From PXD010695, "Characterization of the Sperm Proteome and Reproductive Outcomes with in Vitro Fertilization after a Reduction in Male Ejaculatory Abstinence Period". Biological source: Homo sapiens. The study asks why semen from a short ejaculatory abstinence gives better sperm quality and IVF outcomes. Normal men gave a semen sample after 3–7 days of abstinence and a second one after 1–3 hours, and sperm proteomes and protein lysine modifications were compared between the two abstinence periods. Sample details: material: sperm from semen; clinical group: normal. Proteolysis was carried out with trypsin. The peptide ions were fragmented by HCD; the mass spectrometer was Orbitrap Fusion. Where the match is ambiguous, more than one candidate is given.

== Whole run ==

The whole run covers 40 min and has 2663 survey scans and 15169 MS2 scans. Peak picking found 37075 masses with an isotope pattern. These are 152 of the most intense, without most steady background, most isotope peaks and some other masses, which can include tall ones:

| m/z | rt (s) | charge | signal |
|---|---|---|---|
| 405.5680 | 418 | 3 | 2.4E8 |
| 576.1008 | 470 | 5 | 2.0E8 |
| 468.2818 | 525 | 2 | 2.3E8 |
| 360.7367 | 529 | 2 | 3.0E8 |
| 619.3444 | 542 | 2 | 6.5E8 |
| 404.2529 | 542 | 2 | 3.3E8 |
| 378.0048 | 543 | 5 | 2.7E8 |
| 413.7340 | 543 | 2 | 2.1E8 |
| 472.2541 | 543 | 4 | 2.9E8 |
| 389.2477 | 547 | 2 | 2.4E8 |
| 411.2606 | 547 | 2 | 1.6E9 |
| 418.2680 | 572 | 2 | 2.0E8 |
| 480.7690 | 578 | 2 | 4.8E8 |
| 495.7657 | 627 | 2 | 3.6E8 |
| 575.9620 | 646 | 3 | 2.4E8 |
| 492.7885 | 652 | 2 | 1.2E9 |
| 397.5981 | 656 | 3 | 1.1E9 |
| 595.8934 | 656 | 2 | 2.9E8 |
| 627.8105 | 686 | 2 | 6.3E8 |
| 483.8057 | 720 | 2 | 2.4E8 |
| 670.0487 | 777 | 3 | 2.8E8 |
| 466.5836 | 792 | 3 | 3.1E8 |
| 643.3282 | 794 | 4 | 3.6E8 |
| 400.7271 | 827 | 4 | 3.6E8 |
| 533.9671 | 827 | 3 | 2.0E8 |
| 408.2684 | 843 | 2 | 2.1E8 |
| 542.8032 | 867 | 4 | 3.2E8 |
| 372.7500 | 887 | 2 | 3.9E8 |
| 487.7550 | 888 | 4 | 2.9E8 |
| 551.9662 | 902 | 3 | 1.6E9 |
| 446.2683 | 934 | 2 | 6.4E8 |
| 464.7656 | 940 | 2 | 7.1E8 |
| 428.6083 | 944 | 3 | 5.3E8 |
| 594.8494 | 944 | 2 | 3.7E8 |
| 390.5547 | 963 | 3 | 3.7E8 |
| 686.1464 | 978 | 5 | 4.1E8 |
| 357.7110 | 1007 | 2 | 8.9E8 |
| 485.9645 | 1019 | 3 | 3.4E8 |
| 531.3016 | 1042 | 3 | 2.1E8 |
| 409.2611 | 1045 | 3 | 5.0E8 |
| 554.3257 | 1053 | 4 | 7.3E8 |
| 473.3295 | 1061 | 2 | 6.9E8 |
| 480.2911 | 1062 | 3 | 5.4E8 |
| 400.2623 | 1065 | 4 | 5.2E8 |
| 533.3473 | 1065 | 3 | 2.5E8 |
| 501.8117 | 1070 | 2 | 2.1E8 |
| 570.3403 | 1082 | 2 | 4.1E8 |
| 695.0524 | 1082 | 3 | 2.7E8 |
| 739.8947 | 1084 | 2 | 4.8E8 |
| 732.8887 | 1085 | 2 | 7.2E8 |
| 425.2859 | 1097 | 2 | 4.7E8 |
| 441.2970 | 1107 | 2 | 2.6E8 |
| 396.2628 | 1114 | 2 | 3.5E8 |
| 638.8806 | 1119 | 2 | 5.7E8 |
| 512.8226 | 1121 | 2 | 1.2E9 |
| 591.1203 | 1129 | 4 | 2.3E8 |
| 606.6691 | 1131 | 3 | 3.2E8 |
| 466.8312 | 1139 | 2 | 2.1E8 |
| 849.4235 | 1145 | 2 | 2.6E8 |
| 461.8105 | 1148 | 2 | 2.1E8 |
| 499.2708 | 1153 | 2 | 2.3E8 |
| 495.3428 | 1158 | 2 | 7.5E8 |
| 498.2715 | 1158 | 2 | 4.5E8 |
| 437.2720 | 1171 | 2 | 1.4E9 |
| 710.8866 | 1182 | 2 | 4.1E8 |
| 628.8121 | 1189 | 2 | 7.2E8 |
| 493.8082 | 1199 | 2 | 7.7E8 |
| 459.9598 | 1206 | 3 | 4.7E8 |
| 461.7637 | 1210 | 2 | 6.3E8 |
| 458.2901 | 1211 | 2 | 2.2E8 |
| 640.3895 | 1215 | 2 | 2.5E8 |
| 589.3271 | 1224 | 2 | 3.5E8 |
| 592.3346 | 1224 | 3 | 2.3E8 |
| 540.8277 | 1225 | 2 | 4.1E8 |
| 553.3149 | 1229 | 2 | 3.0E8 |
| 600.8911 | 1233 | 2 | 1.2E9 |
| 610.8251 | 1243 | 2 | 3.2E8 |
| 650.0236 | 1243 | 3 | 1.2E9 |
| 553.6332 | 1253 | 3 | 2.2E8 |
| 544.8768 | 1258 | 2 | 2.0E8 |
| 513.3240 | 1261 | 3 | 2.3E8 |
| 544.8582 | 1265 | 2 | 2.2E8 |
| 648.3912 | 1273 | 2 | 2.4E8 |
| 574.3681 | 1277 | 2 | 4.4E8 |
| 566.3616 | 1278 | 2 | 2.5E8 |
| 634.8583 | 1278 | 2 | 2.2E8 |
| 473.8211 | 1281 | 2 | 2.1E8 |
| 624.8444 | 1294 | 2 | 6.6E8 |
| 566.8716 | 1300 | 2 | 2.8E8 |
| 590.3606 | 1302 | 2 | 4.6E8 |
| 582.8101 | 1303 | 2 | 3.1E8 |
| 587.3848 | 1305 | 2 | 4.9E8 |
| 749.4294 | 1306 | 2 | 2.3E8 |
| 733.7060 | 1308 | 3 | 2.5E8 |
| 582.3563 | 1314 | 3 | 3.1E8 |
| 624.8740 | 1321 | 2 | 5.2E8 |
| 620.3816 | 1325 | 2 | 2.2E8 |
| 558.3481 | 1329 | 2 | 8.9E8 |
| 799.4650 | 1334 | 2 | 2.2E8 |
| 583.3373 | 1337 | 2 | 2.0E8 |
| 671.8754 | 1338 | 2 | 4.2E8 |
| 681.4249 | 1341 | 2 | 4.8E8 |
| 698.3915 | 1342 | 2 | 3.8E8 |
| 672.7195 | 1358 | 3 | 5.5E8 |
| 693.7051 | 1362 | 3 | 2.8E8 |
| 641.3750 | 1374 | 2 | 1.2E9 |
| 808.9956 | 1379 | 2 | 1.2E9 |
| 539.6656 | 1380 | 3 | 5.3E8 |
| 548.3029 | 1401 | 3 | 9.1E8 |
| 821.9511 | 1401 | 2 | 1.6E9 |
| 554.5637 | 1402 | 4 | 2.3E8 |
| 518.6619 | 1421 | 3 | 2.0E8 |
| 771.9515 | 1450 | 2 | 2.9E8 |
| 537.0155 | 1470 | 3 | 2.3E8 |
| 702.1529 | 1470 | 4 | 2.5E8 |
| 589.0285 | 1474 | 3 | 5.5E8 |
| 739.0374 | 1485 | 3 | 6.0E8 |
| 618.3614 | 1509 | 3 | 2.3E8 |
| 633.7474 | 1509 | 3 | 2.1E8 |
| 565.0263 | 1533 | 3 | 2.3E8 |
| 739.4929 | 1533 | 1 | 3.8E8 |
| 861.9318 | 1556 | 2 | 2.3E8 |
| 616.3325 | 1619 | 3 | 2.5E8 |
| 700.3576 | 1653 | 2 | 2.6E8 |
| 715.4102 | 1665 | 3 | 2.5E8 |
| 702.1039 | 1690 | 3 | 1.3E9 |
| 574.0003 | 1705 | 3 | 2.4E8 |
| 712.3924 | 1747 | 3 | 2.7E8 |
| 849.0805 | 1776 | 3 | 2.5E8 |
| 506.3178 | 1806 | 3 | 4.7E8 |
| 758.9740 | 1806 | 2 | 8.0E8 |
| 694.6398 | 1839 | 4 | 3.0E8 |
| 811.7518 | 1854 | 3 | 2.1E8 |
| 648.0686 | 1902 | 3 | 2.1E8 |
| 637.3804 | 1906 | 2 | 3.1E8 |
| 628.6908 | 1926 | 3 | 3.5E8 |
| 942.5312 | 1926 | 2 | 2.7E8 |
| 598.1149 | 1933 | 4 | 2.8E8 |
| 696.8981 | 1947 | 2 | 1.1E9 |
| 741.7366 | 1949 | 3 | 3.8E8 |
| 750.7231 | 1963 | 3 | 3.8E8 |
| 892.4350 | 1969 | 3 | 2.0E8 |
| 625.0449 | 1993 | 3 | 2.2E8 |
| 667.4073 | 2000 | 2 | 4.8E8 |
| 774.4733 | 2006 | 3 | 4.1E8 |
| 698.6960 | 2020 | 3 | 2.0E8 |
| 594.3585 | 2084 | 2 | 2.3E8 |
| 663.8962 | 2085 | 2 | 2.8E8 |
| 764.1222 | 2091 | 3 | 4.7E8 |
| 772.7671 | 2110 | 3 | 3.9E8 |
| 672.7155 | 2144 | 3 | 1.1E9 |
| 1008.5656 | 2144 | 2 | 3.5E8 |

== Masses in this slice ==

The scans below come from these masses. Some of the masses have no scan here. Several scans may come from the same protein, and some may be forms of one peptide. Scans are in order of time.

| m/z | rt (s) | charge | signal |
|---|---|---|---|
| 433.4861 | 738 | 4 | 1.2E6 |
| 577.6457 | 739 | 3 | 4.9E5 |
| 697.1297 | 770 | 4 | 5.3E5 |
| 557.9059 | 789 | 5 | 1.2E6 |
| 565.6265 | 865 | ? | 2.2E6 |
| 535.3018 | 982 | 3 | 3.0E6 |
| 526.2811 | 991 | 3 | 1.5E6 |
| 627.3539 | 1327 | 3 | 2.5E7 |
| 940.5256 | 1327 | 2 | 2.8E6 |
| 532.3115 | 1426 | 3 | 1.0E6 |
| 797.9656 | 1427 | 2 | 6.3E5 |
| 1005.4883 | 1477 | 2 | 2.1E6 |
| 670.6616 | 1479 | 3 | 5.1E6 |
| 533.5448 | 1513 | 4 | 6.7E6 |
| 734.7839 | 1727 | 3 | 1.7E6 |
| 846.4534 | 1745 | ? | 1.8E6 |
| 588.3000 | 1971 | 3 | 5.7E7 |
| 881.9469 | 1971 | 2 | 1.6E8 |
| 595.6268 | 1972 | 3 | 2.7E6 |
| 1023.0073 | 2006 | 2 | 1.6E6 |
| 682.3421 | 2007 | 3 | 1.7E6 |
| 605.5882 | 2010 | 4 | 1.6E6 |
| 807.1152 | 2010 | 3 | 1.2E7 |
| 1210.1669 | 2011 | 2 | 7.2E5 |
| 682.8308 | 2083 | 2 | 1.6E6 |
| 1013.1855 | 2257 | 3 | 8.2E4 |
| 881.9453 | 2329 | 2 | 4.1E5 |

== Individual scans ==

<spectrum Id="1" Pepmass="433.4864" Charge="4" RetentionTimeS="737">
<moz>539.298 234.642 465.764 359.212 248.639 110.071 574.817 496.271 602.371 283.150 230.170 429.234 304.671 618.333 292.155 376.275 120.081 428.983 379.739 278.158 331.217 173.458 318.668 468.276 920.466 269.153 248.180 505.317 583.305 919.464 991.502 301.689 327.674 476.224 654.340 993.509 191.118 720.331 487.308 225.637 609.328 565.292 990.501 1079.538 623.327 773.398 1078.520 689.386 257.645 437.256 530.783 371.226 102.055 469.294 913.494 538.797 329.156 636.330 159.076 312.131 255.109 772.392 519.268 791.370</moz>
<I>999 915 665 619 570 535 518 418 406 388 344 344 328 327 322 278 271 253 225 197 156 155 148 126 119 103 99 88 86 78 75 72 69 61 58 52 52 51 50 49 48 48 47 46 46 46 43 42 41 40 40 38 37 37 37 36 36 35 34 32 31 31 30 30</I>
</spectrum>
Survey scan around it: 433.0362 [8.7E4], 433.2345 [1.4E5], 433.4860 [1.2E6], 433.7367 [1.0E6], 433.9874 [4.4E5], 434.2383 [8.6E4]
Labelled peaks: 376.275 y1, 505.317 y2, 602.371 y3, 301.689 y3^2+, 379.739 y4^2+, 437.256 y5^2+, 465.764 y6^2+, 539.298 y7^2+, 574.817 y8^2+, 618.333 y9^2+, 359.212 b1, 496.271 b2, 248.639 b2^2+, 583.305 b3, 292.155 b3^2+, 654.340 b4, 327.674 b4^2+, 487.308 y2-H2O, 371.226 y4-NH3^2+, 913.494 y6-NH3, 530.783 y7-NH3^2+, 609.328 y9-H2O^2+, 283.150 b3-H2O^2+, 636.330 b4-H2O, 318.668 b4-H2O^2+, 331.217 a1, 468.276 a2, 428.983 prec-H2O^4+, 429.234 prec-NH3^4+, 159.076 internal-SA, 329.156 internal-GDR, 476.224 internal-FGDR, 102.055 E immonium, 110.071 H immonium, 120.081 F immonium, 230.170 tag ion
Potential peptides:
- [+229.1629]-EHSAFGDRPEK[+229.1629] [almost certain, 99%]

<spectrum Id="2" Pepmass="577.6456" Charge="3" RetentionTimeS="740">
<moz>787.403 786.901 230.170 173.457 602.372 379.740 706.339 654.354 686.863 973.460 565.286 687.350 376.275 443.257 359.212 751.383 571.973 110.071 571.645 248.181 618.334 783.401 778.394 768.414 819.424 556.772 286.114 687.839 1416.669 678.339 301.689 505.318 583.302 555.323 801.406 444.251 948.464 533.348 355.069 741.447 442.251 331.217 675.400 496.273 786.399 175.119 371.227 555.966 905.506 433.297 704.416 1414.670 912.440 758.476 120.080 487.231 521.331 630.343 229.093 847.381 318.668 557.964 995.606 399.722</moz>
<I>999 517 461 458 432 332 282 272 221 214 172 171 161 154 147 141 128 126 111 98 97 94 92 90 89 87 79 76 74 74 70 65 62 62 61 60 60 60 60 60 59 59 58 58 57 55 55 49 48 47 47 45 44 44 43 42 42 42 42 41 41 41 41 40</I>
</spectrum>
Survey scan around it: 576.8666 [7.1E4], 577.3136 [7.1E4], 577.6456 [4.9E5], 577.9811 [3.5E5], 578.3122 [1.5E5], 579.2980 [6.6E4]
The same neutral mass as scan 1, in a different charge state and at about the same time. Recurring here: scan 1's b2, b3, y1, y2, y3, y3^2+, y4^2+ and y9^2+.
Labelled peaks: 376.275 y1, 505.318 y2, 602.372 y3, 301.689 y3^2+, 758.476 y4, 379.740 y4^2+, 618.334 y9^2+, 686.863 y10^2+, 359.212 b1, 496.273 b2, 583.302 b3, 801.406 b5, 973.460 b7, 487.231 b7^2+, 565.286 b8^2+, 678.339 b10^2+, 741.447 y4-NH3, 371.227 y4-NH3^2+, 318.668 b4-H2O^2+, 783.401 b5-H2O, 556.772 b8-NH3^2+, 331.217 a1, 571.645 prec-H2O^3+, 571.973 prec-NH3^3+, 110.071 H immonium, 120.080 F immonium, 230.170 tag ion
Potential peptides:
- [+229.1629]-EHSAFGDRPEK[+229.1629] [almost certain, 99%]

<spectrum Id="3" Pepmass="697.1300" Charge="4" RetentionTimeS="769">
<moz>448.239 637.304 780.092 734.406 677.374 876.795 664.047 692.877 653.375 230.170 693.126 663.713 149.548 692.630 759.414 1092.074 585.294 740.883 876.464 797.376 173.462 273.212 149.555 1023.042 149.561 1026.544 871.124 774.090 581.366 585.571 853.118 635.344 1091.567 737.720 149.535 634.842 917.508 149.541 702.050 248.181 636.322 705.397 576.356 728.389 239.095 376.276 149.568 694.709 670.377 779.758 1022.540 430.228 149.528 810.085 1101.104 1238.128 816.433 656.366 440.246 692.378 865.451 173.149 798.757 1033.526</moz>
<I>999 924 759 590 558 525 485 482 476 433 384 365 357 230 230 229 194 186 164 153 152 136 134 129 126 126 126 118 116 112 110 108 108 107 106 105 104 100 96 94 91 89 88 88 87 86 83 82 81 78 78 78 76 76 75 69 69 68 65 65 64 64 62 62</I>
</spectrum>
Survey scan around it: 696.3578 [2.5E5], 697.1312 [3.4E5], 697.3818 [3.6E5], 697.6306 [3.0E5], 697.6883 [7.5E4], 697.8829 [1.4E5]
Labelled peaks: 376.276 y1, 576.356 y3, 705.397 y4, 653.375 y7^2+, 759.414 y9^2+, 816.433 y10^2+, 663.713 y11^3+, 702.050 y12^3+, 1101.104 y13^2+, 734.406 y13^3+, 780.092 y14^3+, 448.239 b1, 585.294 b2, 797.376 b4, 634.842 b6^2+, 740.883 b8^2+, 692.630 prec-H2O^4+, 692.877 prec-NH3^4+, 230.170 tag ion, 635.344 b6^2+ iso1, 664.047 y11^3+ iso1, 693.126 prec-NH3^4+ iso1
Potential peptides:
- [+229.1629]-W[+31.9898]HPDK[+229.1629]NPDNK[+229.1629]EEAEK[+229.1629] [highly likely, 90%]

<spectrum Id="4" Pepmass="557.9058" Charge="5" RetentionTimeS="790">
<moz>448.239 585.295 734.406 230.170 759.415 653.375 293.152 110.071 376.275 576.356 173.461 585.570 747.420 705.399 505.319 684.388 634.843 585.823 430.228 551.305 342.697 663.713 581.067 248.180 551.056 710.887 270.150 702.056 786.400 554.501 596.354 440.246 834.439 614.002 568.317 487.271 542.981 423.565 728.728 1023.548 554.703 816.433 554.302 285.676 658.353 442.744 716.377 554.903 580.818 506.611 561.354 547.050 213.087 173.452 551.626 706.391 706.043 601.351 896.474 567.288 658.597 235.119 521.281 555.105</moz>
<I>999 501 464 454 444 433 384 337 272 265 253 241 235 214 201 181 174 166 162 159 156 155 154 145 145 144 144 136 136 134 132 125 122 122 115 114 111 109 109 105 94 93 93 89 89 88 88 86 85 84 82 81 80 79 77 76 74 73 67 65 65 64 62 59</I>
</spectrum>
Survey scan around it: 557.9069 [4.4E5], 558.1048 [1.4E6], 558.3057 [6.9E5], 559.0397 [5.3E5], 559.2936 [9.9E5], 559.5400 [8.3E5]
The same neutral mass as scan 3, at another charge and at about the same time. Shared peaks include that scan's y3, y4, y7^2+, y9^2+, y10^2+, y11^3+, y12^3+ and y13^3+.
Labelled peaks: 376.275 y1, 505.319 y2, 576.356 y3, 705.399 y4, 834.439 y5, 596.354 y6^2+, 653.375 y7^2+, 710.887 y8^2+, 759.415 y9^2+, 506.611 y9^3+, 816.433 y10^2+, 663.713 y11^3+, 702.056 y12^3+, 734.406 y13^3+, 448.239 b1, 585.295 b2, 293.152 b2^2+, 634.843 b6^2+, 423.565 b6^3+, 567.288 b2-H2O, 554.302 prec-H2O^5+, 554.501 prec-NH3^5+, 213.087 internal-PD, 235.119 internal-HP, 601.351 internal-NK[+229.1629]E, 684.388 internal-PDK[+229.1629]N, 716.377 internal-DNK[+229.1629]E, 896.474 internal-PDK[+229.1629]NPD, 110.071 H immonium, 230.170 tag ion, 554.703 prec-NH3^5+ iso1, 554.903 prec-NH3^5+ iso2, 555.105 prec-NH3^5+ iso3
Potential peptides:
- [+229.1629]-W[+31.9898]HPDK[+229.1629]NPDNK[+229.1629]EEAEK[+229.1629] [highly likely, 90%]

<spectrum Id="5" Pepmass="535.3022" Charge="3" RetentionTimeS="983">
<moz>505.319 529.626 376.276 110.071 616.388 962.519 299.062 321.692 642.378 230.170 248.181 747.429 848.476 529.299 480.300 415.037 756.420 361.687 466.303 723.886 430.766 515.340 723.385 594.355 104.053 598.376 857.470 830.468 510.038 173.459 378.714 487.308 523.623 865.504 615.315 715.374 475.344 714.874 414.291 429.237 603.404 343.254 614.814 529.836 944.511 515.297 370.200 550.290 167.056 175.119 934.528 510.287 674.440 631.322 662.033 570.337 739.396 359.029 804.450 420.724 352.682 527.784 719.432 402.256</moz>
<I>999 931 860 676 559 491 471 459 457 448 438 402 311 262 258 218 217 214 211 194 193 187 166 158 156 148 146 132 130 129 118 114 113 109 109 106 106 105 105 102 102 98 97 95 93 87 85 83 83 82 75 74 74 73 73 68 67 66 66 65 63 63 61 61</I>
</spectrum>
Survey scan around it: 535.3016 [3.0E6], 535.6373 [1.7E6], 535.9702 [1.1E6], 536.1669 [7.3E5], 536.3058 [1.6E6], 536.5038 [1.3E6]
Labelled peaks: 376.276 y1, 505.319 y2, 642.378 y3, 321.692 y3^2+, 756.420 y4, 378.714 y4^2+, 857.470 y5, 429.237 y5^2+, 631.322 y9^2+, 343.254 b1, 414.291 b2, 515.340 b3, 616.388 b4, 747.429 b5, 848.476 b6, 962.519 b7, 550.290 b8^2+, 614.814 b9^2+, 487.308 y2-H2O, 739.396 y4-NH3, 370.200 y4-NH3^2+, 420.724 y5-NH3^2+, 598.376 b4-H2O, 830.468 b6-H2O, 944.511 b7-H2O, 719.432 a5, 934.528 a7, 529.299 prec-H2O^3+, 529.626 prec-NH3^3+, 104.053 M immonium, 110.071 H immonium, 230.170 tag ion, 615.315 b9^2+ iso1
Potential peptides:
- [+229.1629]-LATTMTNHEK[+229.1629] [almost certain, 99%]

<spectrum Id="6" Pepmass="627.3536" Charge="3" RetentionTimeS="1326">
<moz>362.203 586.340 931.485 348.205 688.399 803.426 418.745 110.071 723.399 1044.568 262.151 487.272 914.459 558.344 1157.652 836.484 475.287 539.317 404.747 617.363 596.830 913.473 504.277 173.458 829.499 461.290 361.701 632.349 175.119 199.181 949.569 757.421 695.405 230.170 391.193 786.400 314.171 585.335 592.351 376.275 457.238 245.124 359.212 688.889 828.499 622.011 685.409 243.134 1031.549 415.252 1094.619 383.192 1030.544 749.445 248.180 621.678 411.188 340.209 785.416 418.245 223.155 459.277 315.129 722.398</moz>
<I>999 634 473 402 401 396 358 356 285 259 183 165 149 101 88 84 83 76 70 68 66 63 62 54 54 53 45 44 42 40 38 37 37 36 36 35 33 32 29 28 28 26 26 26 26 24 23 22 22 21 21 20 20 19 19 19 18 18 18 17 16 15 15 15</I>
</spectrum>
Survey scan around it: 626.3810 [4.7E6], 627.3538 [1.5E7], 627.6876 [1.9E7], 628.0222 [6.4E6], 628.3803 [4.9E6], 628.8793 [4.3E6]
Labelled peaks: 175.119 y1, 262.151 y2, 391.193 y3, 504.277 y4, 617.363 y5, 688.399 y6, 803.426 y7, 931.485 y8, 1044.568 y9, 1157.652 y10, 359.212 b1, 487.272 b2, 586.340 b3, 723.399 b4, 362.203 b4^2+, 836.484 b5, 418.745 b5^2+, 949.569 b6, 475.287 b6^2+, 539.317 b7^2+, 596.830 b8^2+, 632.349 b9^2+, 688.889 b10^2+, 245.124 y2-NH3, 785.416 y7-H2O, 786.400 y7-NH3, 913.473 y8-H2O, 914.459 y8-NH3, 457.238 y8-H2O^2+, 459.277 a2, 558.344 a3, 695.405 a4, 621.678 prec-NH3^3+, 243.134 internal-IE, 315.129 internal-QN[+0.9840]A, 110.071 H immonium, 230.170 tag ion, 622.011 prec-NH3^3+ iso1
Potential peptides:
- [+229.1629]-EQVHLIQN[+0.9840]AIIESR [almost certain, 99%]

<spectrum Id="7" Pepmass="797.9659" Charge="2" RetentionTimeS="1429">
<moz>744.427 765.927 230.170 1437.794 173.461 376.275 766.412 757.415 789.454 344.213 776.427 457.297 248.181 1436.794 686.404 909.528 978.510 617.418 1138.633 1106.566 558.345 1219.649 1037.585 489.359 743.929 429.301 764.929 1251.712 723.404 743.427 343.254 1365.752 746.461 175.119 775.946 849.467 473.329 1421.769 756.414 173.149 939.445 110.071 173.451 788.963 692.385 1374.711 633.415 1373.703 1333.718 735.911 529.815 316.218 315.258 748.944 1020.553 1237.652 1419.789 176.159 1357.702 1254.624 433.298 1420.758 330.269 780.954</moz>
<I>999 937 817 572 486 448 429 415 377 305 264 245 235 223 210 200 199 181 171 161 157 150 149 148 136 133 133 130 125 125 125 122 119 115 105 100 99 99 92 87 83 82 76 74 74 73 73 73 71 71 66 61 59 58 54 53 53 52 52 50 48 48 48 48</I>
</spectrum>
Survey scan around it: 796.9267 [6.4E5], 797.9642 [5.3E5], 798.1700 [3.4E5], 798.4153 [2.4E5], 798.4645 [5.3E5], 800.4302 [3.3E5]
Labelled peaks: 376.275 y1, 489.359 y2, 617.418 y3, 746.461 y4, 909.528 y5, 1037.585 y6, 1138.633 y7, 1251.712 y8, 344.213 b1, 457.297 b2, 558.345 b3, 686.404 b4, 849.467 b5, 978.510 b6, 1106.566 b7, 1219.649 b8, 1020.553 y6-NH3, 316.218 a1, 429.301 a2, 788.963 prec-H2O^2+, 789.454 prec-NH3^2+, 230.170 tag ion
Potential peptides:
- [+229.1629]-NLTQYEQLK[+229.1629] [almost certain, 99%]

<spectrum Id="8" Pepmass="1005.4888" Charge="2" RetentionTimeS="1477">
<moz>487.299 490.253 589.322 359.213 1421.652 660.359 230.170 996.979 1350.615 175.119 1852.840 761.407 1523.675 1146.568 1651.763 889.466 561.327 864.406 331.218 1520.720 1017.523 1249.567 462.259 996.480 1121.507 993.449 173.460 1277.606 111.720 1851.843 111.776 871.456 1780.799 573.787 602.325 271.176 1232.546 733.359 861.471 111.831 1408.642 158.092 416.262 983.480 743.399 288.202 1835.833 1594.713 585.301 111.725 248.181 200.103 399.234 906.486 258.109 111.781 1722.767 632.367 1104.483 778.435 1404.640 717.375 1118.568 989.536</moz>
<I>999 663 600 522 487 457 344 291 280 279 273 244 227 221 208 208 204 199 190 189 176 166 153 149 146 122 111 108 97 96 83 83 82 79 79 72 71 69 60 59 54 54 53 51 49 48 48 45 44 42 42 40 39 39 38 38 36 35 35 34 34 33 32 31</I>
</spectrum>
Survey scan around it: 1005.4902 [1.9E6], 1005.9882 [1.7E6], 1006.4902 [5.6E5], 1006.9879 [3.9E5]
Labelled peaks: 175.119 y1, 288.202 y2, 416.262 y3, 487.299 y4, 602.325 y5, 733.359 y6, 864.406 y7, 993.449 y8, 1121.507 y9, 1249.567 y10, 1350.615 y11, 1421.652 y12, 1520.720 y13, 1651.763 y14, 359.213 b1, 490.253 b2, 589.322 b3, 660.359 b4, 761.407 b5, 889.466 b6, 1017.523 b7, 1146.568 b8, 1277.606 b9, 1408.642 b10, 1523.675 b11, 1594.713 b12, 1722.767 b13, 158.092 y1-NH3, 271.176 y2-NH3, 399.234 y3-NH3, 585.301 y5-NH3, 1104.483 y9-NH3, 1232.546 y10-NH3, 743.399 b5-H2O, 871.456 b6-H2O, 331.218 a1, 462.259 a2, 561.327 a3, 632.367 a4, 861.471 a6, 1118.568 a8, 996.480 prec-H2O^2+, 996.979 prec-NH3^2+, 200.103 internal-AQ, 258.109 internal-QE, 230.170 tag ion
Potential peptides:
- [+229.1629]-EMVATQQEMMDAQLR [almost certain, 99%]

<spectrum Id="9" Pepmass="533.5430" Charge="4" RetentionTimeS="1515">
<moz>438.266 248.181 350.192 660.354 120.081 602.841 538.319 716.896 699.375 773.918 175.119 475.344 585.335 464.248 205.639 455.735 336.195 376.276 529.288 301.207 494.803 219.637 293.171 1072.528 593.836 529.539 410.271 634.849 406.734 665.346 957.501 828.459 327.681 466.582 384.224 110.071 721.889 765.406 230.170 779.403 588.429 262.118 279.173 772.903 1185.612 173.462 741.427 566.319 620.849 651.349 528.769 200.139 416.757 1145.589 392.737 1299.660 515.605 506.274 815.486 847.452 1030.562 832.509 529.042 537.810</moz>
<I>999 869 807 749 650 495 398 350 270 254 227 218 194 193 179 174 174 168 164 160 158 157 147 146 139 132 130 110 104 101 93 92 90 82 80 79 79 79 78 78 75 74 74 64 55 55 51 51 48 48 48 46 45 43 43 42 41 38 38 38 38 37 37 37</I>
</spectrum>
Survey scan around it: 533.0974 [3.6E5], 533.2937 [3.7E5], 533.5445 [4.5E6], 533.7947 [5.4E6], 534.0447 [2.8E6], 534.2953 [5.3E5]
Labelled peaks: 376.276 y1, 832.509 y5, 416.757 y5^2+, 494.803 y6^2+, 847.452 y12^2+, 438.266 b2, 219.637 b2^2+, 1299.660 b9, 815.486 y5-NH3, 410.271 a2, 529.042 prec-H2O^4+, 529.288 prec-NH3^4+, 110.071 H immonium, 230.170 tag ion, 529.539 prec-NH3^4+ iso1
Potential peptides:
- [+229.1629]-HAMLEM[+15.9949]NARSLQQK[+229.1629] [about even, 55%]
- [+229.1629]-HAM[+15.9949]LEMNARSLQQK[+229.1629] [less likely, 35%]
Same sequence; the site is what is uncertain.

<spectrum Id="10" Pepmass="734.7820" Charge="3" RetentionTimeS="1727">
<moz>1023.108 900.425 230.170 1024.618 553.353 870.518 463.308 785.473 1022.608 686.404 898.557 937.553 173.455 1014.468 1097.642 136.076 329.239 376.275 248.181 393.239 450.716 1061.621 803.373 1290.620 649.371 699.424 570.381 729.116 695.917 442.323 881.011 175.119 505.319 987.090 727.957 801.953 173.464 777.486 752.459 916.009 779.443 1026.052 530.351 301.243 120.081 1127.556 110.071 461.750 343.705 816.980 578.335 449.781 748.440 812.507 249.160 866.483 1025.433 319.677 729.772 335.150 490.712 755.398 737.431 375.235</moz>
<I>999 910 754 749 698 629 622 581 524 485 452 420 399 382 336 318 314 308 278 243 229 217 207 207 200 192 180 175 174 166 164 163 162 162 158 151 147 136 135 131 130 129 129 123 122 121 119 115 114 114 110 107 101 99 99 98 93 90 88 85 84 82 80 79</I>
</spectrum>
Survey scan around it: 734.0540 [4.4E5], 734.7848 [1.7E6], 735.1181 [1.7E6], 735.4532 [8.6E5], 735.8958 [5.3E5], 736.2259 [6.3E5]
Labelled peaks: 376.275 y1, 463.308 y2, 578.335 y3, 649.371 y4, 748.440 y5, 553.353 y6^2+, 695.917 y9^2+, 752.459 y10^2+, 816.980 y11^2+, 881.011 y12^2+, 937.553 y13^2+, 329.239 b1, 442.323 b2, 570.381 b3, 699.424 b4, 812.507 b5, 1097.642 b8, 727.957 b9^2+, 777.486 b10^2+, 870.518 b12^2+, 301.243 a1, 230.170 tag ion
Potential peptides:
- [+229.1629]-VIQELGLDK[+229.1629]VADSK[+229.1629] [almost certain, 99%]

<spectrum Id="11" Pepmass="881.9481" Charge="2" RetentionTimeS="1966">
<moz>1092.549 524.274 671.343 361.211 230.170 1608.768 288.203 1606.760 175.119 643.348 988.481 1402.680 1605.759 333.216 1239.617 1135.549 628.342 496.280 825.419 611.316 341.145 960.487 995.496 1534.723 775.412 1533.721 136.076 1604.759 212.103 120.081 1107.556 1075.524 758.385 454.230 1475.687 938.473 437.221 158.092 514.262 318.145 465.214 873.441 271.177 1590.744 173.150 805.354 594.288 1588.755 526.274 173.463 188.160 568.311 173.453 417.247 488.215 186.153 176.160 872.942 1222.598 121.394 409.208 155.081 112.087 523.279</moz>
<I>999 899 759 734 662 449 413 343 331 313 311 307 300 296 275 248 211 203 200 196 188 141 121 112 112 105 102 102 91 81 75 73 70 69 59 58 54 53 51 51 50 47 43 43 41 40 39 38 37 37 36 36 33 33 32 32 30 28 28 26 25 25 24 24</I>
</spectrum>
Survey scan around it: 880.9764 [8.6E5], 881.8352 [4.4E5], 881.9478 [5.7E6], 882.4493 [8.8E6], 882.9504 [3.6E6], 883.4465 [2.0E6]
Labelled peaks: 175.119 y1, 288.203 y2, 417.247 y3, 628.342 y5, 775.412 y6, 938.473 y7, 995.496 y8, 1092.549 y9, 1239.617 y10, 1402.680 y11, 361.211 b1, 524.274 b2, 671.343 b3, 825.419 b5, 988.481 b6, 1135.549 b7, 1475.687 b10, 158.092 y1-NH3, 271.177 y2-NH3, 514.262 y4-NH3, 611.316 y5-NH3, 758.385 y6-NH3, 1075.524 y9-NH3, 1222.598 y10-NH3, 333.216 a1, 496.280 a2, 643.348 a3, 960.487 a6, 1107.556 a7, 872.942 prec-H2O^2+, 873.441 prec-NH3^2+, 155.081 internal-PG, 212.103 internal-PN, 318.145 internal-PGY, 341.145 internal-PNE, 454.230 internal-PNEL, 465.214 internal-YFPG, 488.215 internal-FPNE, 112.087 R-NH3 immonium, 120.081 F immonium, 136.076 Y immonium, 230.170 tag ion
Potential peptides:
- [+229.1629]-MYFPGYFPNELR [almost certain, 99%]

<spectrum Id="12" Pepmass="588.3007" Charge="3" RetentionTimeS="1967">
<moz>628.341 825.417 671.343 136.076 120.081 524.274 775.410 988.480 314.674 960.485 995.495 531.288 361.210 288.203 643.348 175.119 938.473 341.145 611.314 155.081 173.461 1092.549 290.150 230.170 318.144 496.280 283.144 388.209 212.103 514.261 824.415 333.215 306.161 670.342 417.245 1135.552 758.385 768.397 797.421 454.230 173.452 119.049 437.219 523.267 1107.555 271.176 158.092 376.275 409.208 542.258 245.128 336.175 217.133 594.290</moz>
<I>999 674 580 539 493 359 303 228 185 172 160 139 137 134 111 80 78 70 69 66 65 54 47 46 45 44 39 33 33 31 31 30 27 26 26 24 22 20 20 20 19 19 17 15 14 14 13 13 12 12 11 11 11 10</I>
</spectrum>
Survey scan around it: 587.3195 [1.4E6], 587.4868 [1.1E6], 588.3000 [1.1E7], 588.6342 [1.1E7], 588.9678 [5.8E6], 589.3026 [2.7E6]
Same neutral mass as scan 11, in a different charge state and at about the same time. The peaks in common include that scan's y1, y2, y3, y5, y6, y7, y8 and y9.
Labelled peaks: 175.119 y1, 288.203 y2, 417.245 y3, 531.288 y4, 628.341 y5, 314.674 y5^2+, 775.410 y6, 388.209 y6^2+, 938.473 y7, 995.495 y8, 1092.549 y9, 361.210 b1, 524.274 b2, 671.343 b3, 768.397 b4, 825.417 b5, 988.480 b6, 1135.552 b7, 158.092 y1-NH3, 271.176 y2-NH3, 514.261 y4-NH3, 611.314 y5-NH3, 306.161 y5-NH3^2+, 758.385 y6-NH3, 333.215 a1, 496.280 a2, 643.348 a3, 797.421 a5, 960.485 a6, 1107.555 a7, 155.081 internal-PG, 212.103 internal-PN, 217.133 internal-FP-CO, 245.128 internal-FP, 318.144 internal-PGY, 341.145 internal-PNE, 454.230 internal-PNEL, 120.081 F immonium, 136.076 Y immonium, 230.170 tag ion
Potential peptides:
- [+229.1629]-MYFPGYFPNELR [almost certain, 99%]

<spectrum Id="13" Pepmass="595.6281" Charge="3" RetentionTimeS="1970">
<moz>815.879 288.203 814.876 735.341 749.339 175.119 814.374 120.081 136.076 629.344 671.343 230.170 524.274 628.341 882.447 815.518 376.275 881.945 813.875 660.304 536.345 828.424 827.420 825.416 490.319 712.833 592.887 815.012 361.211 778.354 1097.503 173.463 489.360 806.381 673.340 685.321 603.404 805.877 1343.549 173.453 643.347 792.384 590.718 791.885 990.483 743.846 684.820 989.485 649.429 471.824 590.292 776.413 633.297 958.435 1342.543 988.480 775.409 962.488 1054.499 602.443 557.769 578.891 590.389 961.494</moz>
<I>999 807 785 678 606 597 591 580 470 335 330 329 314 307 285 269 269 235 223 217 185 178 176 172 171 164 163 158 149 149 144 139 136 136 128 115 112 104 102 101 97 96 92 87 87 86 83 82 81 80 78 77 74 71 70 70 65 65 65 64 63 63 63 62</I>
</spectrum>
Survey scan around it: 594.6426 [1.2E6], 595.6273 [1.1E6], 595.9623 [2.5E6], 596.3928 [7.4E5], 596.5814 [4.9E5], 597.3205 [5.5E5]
Compared with scan 11, the neutral mass is about 21.98 Da heavier. The peaks in common include scan 11's b1, b2, b3, b5, b6, y1 and y2.
Labelled peaks: 175.119 y1, 288.203 y2, 557.769 y9^2+, 712.833 y11^2+, 361.211 b1, 524.274 b2, 671.343 b3, 825.416 b5, 988.480 b6, 633.297 y5-NH3, 1097.503 y9-NH3, 643.347 a3, 120.081 F immonium, 136.076 Y immonium, 230.170 tag ion, 989.485 b6 iso1, 990.483 b6 iso2
Potential peptides:
- [+229.1629]-MYFPGYFPNELR and a sodium ion in place of a proton (+21.982 Da), position not fixed by the fragments [highly likely, 90%]

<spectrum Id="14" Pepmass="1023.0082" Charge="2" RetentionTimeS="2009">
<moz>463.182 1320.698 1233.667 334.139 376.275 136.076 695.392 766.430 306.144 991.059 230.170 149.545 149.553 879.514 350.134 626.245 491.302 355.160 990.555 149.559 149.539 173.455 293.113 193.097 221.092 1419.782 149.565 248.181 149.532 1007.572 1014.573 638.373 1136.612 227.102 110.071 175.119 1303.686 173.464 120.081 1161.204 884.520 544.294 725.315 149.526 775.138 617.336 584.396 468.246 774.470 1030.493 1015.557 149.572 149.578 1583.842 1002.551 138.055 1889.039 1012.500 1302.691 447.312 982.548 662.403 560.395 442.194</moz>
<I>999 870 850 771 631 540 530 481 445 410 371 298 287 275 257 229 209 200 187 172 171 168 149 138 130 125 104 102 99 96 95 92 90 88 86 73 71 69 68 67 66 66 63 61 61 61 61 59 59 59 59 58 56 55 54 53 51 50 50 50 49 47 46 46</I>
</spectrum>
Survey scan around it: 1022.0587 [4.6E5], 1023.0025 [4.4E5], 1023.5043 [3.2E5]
Labelled peaks: 376.275 y1, 491.302 y2, 638.373 y3, 695.392 y4, 766.430 y5, 879.514 y6, 1007.572 y7, 1136.612 y8, 1233.667 y9, 617.336 y9^2+, 1320.698 y10, 334.139 b3, 463.182 b4, 626.245 b5, 725.315 b6, 1302.691 y10-H2O, 306.144 a3, 193.097 internal-GY-CO, 221.092 internal-GY, 227.102 internal-PE, 293.113 internal-YE, 350.134 internal-GYE, 355.160 internal-PEQ, 442.194 internal-SPEQ, 468.246 internal-PEQL, 120.081 F immonium, 136.076 Y immonium, 230.170 tag ion, 1303.686 y10-H2O iso1
Potential peptides:
- [+42.0106]-AGYEYVSPEQLAGFDK[+229.1629] [almost certain, 99%]

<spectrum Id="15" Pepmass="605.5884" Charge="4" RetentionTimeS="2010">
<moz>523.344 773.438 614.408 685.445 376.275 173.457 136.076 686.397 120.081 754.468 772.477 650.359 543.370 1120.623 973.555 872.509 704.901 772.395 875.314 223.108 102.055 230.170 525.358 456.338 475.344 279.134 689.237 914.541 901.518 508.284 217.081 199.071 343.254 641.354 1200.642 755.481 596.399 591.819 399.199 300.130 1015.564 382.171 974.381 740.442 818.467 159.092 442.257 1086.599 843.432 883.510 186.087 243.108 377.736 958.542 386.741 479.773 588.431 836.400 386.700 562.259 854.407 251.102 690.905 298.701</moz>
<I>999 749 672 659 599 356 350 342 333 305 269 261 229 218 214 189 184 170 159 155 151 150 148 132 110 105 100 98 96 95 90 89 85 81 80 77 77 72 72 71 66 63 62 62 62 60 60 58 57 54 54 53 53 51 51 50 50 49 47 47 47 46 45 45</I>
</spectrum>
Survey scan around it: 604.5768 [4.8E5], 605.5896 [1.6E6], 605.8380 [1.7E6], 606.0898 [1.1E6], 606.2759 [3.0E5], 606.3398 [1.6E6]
Labelled peaks: 376.275 y1, 523.344 y2, 773.438 y4, 872.509 y5, 973.555 y6, 1120.623 y7, 343.254 b1, 456.338 b2, 543.370 b3, 614.408 b4, 685.445 b5, 772.477 b6, 901.518 b7, 958.542 b8, 1015.564 b9, 1086.599 b10, 1200.642 b11, 525.358 b3-H2O, 596.399 b4-H2O, 754.468 b6-H2O, 883.510 b7-H2O, 186.087 internal-AN, 199.071 internal-SE-H2O, 217.081 internal-SE, 223.108 internal-SY-CO, 243.108 internal-GAN, 251.102 internal-SY, 300.130 internal-GGAN, 102.055 E immonium, 120.081 F immonium, 136.076 Y immonium, 230.170 tag ion
Potential peptides:
- [+229.1629]-IISAASEGGANVFTVSYFK[+229.1629] [almost certain, 99%]

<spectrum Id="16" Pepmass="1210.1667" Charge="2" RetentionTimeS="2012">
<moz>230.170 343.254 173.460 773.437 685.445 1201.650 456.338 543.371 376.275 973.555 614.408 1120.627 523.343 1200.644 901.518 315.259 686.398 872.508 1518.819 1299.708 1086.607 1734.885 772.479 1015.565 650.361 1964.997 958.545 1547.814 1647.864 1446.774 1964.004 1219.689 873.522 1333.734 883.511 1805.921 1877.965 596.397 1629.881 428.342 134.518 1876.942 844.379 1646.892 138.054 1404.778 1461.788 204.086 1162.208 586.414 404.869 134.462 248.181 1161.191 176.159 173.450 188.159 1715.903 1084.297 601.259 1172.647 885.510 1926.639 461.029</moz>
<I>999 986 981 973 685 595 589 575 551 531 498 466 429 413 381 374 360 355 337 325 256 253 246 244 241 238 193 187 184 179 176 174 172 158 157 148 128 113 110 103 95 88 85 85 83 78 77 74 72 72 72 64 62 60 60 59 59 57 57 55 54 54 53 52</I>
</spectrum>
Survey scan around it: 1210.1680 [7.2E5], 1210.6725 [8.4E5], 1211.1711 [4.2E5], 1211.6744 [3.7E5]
Same neutral mass as scan 15, at another charge and at about the same time. The peaks in common include that scan's b10, b11, y1, y2, y4, y5, y6 and y7.
Labelled peaks: 376.275 y1, 523.343 y2, 686.398 y3, 773.437 y4, 872.508 y5, 973.555 y6, 1120.627 y7, 1219.689 y8, 1333.734 y9, 1404.778 y10, 1461.788 y11, 1518.819 y12, 1647.864 y13, 1734.885 y14, 1805.921 y15, 1876.942 y16, 1964.004 y17, 343.254 b1, 456.338 b2, 543.371 b3, 614.408 b4, 685.445 b5, 772.479 b6, 901.518 b7, 958.545 b8, 1015.565 b9, 1086.607 b10, 1200.644 b11, 1299.708 b12, 1446.774 b13, 1547.814 b14, 1646.892 b15, 596.397 b4-H2O, 883.511 b7-H2O, 1629.881 b15-NH3, 1715.903 b16-H2O, 315.259 a1, 428.342 a2, 586.414 a4, 873.522 a7, 1172.647 a11, 1201.650 prec-NH3^2+, 230.170 tag ion, 1964.997 y17 iso1
Potential peptides:
- [+229.1629]-IISAASEGGANVFTVSYFK[+229.1629] [almost certain, 99%]

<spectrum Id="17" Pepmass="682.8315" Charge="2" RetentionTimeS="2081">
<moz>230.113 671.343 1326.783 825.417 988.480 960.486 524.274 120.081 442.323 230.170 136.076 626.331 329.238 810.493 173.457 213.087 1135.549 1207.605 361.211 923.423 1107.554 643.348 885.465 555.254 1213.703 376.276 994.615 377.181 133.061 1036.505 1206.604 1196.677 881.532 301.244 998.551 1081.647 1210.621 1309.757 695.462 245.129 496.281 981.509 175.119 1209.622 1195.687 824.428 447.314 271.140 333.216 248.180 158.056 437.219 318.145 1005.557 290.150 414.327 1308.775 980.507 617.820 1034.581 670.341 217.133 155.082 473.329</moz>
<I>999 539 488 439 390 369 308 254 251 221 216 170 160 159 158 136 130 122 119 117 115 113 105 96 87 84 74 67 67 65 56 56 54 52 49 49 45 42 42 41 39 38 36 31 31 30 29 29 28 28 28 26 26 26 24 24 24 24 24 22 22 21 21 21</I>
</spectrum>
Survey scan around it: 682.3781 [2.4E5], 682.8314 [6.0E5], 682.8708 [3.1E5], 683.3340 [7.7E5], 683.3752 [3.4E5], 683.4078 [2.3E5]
Relative to scan 12, the neutral mass is about 398.23 Da lighter. The peaks in common include that scan's b1, b2, b3, b5, b6 and b7. Moved by the same mass: that scan's y4 to 133.061 (y1 here), y5 to 230.113 (y2 here), y6 to 377.181 (y3 here).
Labelled peaks: 133.061 y1, 230.113 y2, 377.181 y3, 361.211 b1, 524.274 b2, 671.343 b3, 825.417 b5, 988.480 b6, 1135.549 b7, 213.087 y2-NH3, 333.216 a1, 496.281 a2, 643.348 a3, 960.486 a6, 1107.554 a7, 155.082 internal-PG, 217.133 internal-FP-CO, 245.129 internal-FP, 318.145 internal-PGY, 120.081 F immonium, 136.076 Y immonium, 230.170 tag ion
Potential peptides:
- [+229.1629]-MYFPGYFPN [almost certain, 99%]

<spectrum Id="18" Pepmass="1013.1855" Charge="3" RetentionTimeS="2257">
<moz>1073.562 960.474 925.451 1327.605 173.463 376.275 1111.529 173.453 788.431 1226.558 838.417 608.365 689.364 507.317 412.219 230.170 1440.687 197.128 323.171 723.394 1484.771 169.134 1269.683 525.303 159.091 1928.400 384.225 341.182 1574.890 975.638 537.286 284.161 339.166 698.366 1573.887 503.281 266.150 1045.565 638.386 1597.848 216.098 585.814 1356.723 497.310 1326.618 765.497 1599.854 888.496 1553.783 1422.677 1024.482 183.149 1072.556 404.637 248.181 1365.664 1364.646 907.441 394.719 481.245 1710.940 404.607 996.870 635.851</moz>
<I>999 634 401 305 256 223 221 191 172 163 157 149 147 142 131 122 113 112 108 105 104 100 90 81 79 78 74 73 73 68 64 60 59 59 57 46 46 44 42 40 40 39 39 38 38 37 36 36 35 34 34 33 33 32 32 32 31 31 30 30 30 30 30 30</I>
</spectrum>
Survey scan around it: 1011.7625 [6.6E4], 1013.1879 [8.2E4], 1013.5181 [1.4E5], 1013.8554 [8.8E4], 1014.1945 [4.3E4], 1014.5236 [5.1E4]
Labelled peaks: 376.275 y1, 507.317 y2, 608.365 y3, 723.394 y4, 838.417 y5, 925.451 y6, 1111.529 y7, 1226.558 y8, 1327.605 y9, 1440.687 y10, 1553.783 y11, 503.281 b2, 689.364 b3, 788.431 b4, 960.474 b6, 1073.562 b7, 1269.683 b9, 1356.723 b10, 1484.771 b12, 1597.848 b13, 1710.940 b14, 907.441 y6-H2O, 1422.677 y10-H2O, 1045.565 a7, 169.134 internal-PV-CO, 197.128 internal-PV, 216.098 internal-SGA, 266.150 internal-PVS-H2O, 284.161 internal-PVS, 341.182 internal-PVSG, 412.219 internal-PVSGA, 525.303 internal-PVSGAL, 159.091 W immonium, 230.170 tag ion
Potential peptides:
- [+229.1629]-SWWVGDIPVSGALLTDWSDDTMK[+229.1629] [almost certain, 99%]

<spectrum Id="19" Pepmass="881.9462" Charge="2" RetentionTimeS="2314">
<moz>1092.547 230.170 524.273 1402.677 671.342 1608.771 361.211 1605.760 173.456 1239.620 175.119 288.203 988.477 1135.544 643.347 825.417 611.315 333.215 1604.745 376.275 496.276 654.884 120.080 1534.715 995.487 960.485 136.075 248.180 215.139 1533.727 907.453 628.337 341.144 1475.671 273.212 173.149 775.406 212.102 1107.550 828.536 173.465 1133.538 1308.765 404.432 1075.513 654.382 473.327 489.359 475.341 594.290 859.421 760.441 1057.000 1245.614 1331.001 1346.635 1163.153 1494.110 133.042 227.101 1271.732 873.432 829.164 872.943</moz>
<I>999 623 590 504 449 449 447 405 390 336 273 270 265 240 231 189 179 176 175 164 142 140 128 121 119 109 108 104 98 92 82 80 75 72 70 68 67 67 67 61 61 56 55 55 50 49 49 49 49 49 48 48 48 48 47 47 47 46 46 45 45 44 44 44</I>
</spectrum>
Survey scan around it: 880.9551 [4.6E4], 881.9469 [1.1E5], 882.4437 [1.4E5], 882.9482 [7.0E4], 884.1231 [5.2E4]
The same neutral mass as scan 12, in a different charge state, but 6 min later. Shared peaks include that scan's b6, b7, y1, y2, y5, y6, y8 and y9.
Labelled peaks: 175.119 y1, 288.203 y2, 628.337 y5, 775.406 y6, 995.487 y8, 1092.547 y9, 1239.620 y10, 1402.677 y11, 361.211 b1, 524.273 b2, 671.342 b3, 825.417 b5, 988.477 b6, 1135.544 b7, 1346.635 b9, 1475.671 b10, 611.315 y5-NH3, 1075.513 y9-NH3, 333.215 a1, 496.276 a2, 643.347 a3, 960.485 a6, 1107.550 a7, 872.943 prec-H2O^2+, 873.432 prec-NH3^2+, 212.102 internal-PN, 341.144 internal-PNE, 120.080 F immonium, 136.075 Y immonium, 230.170 tag ion
Potential peptides:
- [+229.1629]-MYFPGYFPNELR [almost certain, 99%]

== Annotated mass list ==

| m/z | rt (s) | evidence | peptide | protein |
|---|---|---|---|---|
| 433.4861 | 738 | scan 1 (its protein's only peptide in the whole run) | [+229.1629]-EHSAFGDRPEK[+229.1629] | SEC16A (rests on one peptide) |
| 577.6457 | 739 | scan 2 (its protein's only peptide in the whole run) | [+229.1629]-EHSAFGDRPEK[+229.1629] | SEC16A (rests on one peptide) |
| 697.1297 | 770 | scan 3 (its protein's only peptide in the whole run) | [+229.1629]-W[+31.9898]HPDK[+229.1629]NPDNK[+229.1629]EEAEK[+229.1629] | DNAJB8 (rests on one peptide) |
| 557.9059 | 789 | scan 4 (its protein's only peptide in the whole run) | [+229.1629]-W[+31.9898]HPDK[+229.1629]NPDNK[+229.1629]EEAEK[+229.1629] | DNAJB8 (rests on one peptide) |
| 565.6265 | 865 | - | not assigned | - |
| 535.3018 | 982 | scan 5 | [+229.1629]-LATTMTNHEK[+229.1629] | ABCG2 |
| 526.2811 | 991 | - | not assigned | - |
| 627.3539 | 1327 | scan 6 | [+229.1629]-EQVHLIQN[+0.9840]AIIESR | IZUMO4 |
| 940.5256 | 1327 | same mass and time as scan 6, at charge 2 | [+229.1629]-EQVHLIQN[+0.9840]AIIESR | IZUMO4 |
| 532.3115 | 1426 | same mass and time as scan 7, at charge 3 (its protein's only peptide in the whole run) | [+229.1629]-NLTQYEQLK[+229.1629] | DCP1B (rests on one peptide) |
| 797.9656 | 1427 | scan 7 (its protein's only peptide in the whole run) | [+229.1629]-NLTQYEQLK[+229.1629] | DCP1B (rests on one peptide) |
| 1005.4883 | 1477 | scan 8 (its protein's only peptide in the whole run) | [+229.1629]-EMVATQQEMMDAQLR | NDUFB7 (rests on one peptide) |
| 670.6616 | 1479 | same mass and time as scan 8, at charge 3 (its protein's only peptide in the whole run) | [+229.1629]-EMVATQQEMMDAQLR | NDUFB7 (rests on one peptide) |
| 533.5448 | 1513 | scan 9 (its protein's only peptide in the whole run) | [+229.1629]-HAMLEM[+15.9949]NARSLQQK[+229.1629] (site uncertain) | CIT (rests on one peptide) |
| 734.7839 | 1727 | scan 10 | [+229.1629]-VIQELGLDK[+229.1629]VADSK[+229.1629] | ABCG2 |
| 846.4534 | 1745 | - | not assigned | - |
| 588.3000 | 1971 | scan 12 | [+229.1629]-MYFPGYFPNELR | IZUMO4 |
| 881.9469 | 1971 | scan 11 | [+229.1629]-MYFPGYFPNELR | IZUMO4 |
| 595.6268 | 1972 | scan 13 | [+229.1629]-MYFPGYFPNELR plus a sodium ion in place of a proton (+21.982 Da), site not determined | IZUMO4 |
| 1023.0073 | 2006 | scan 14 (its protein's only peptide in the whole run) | [+42.0106]-AGYEYVSPEQLAGFDK[+229.1629] | SELENOI (rests on one peptide) |
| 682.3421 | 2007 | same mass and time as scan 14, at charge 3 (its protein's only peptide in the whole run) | [+42.0106]-AGYEYVSPEQLAGFDK[+229.1629] | SELENOI (rests on one peptide) |
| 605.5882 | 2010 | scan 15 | [+229.1629]-IISAASEGGANVFTVSYFK[+229.1629] | DARS1 |
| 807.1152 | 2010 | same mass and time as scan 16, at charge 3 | [+229.1629]-IISAASEGGANVFTVSYFK[+229.1629] | DARS1 |
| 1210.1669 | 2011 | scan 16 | [+229.1629]-IISAASEGGANVFTVSYFK[+229.1629] | DARS1 |
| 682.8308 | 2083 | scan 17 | [+229.1629]-MYFPGYFPN | IZUMO4 |
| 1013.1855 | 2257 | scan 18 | [+229.1629]-SWWVGDIPVSGALLTDWSDDTMK[+229.1629] | IZUMO4 |
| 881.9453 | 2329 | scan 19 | [+229.1629]-MYFPGYFPNELR | IZUMO4 |

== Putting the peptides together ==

- Scans 5 and 10: 2 peptides of Broad substrate specificity ATP-binding cassette transporter ABCG2 (ABCG2, Q9UNQ0). These scans cover residues 148-157 and 164-177 of its 655 residues.
- Scans 6, 11, 12, 13, 17, 18 and 19: 4 peptides of Izumo sperm-egg fusion protein 4 (IZUMO4, Q1ZYL8). These scans cover residues 40-62, 96-107 and 112-125 of its 232 residues.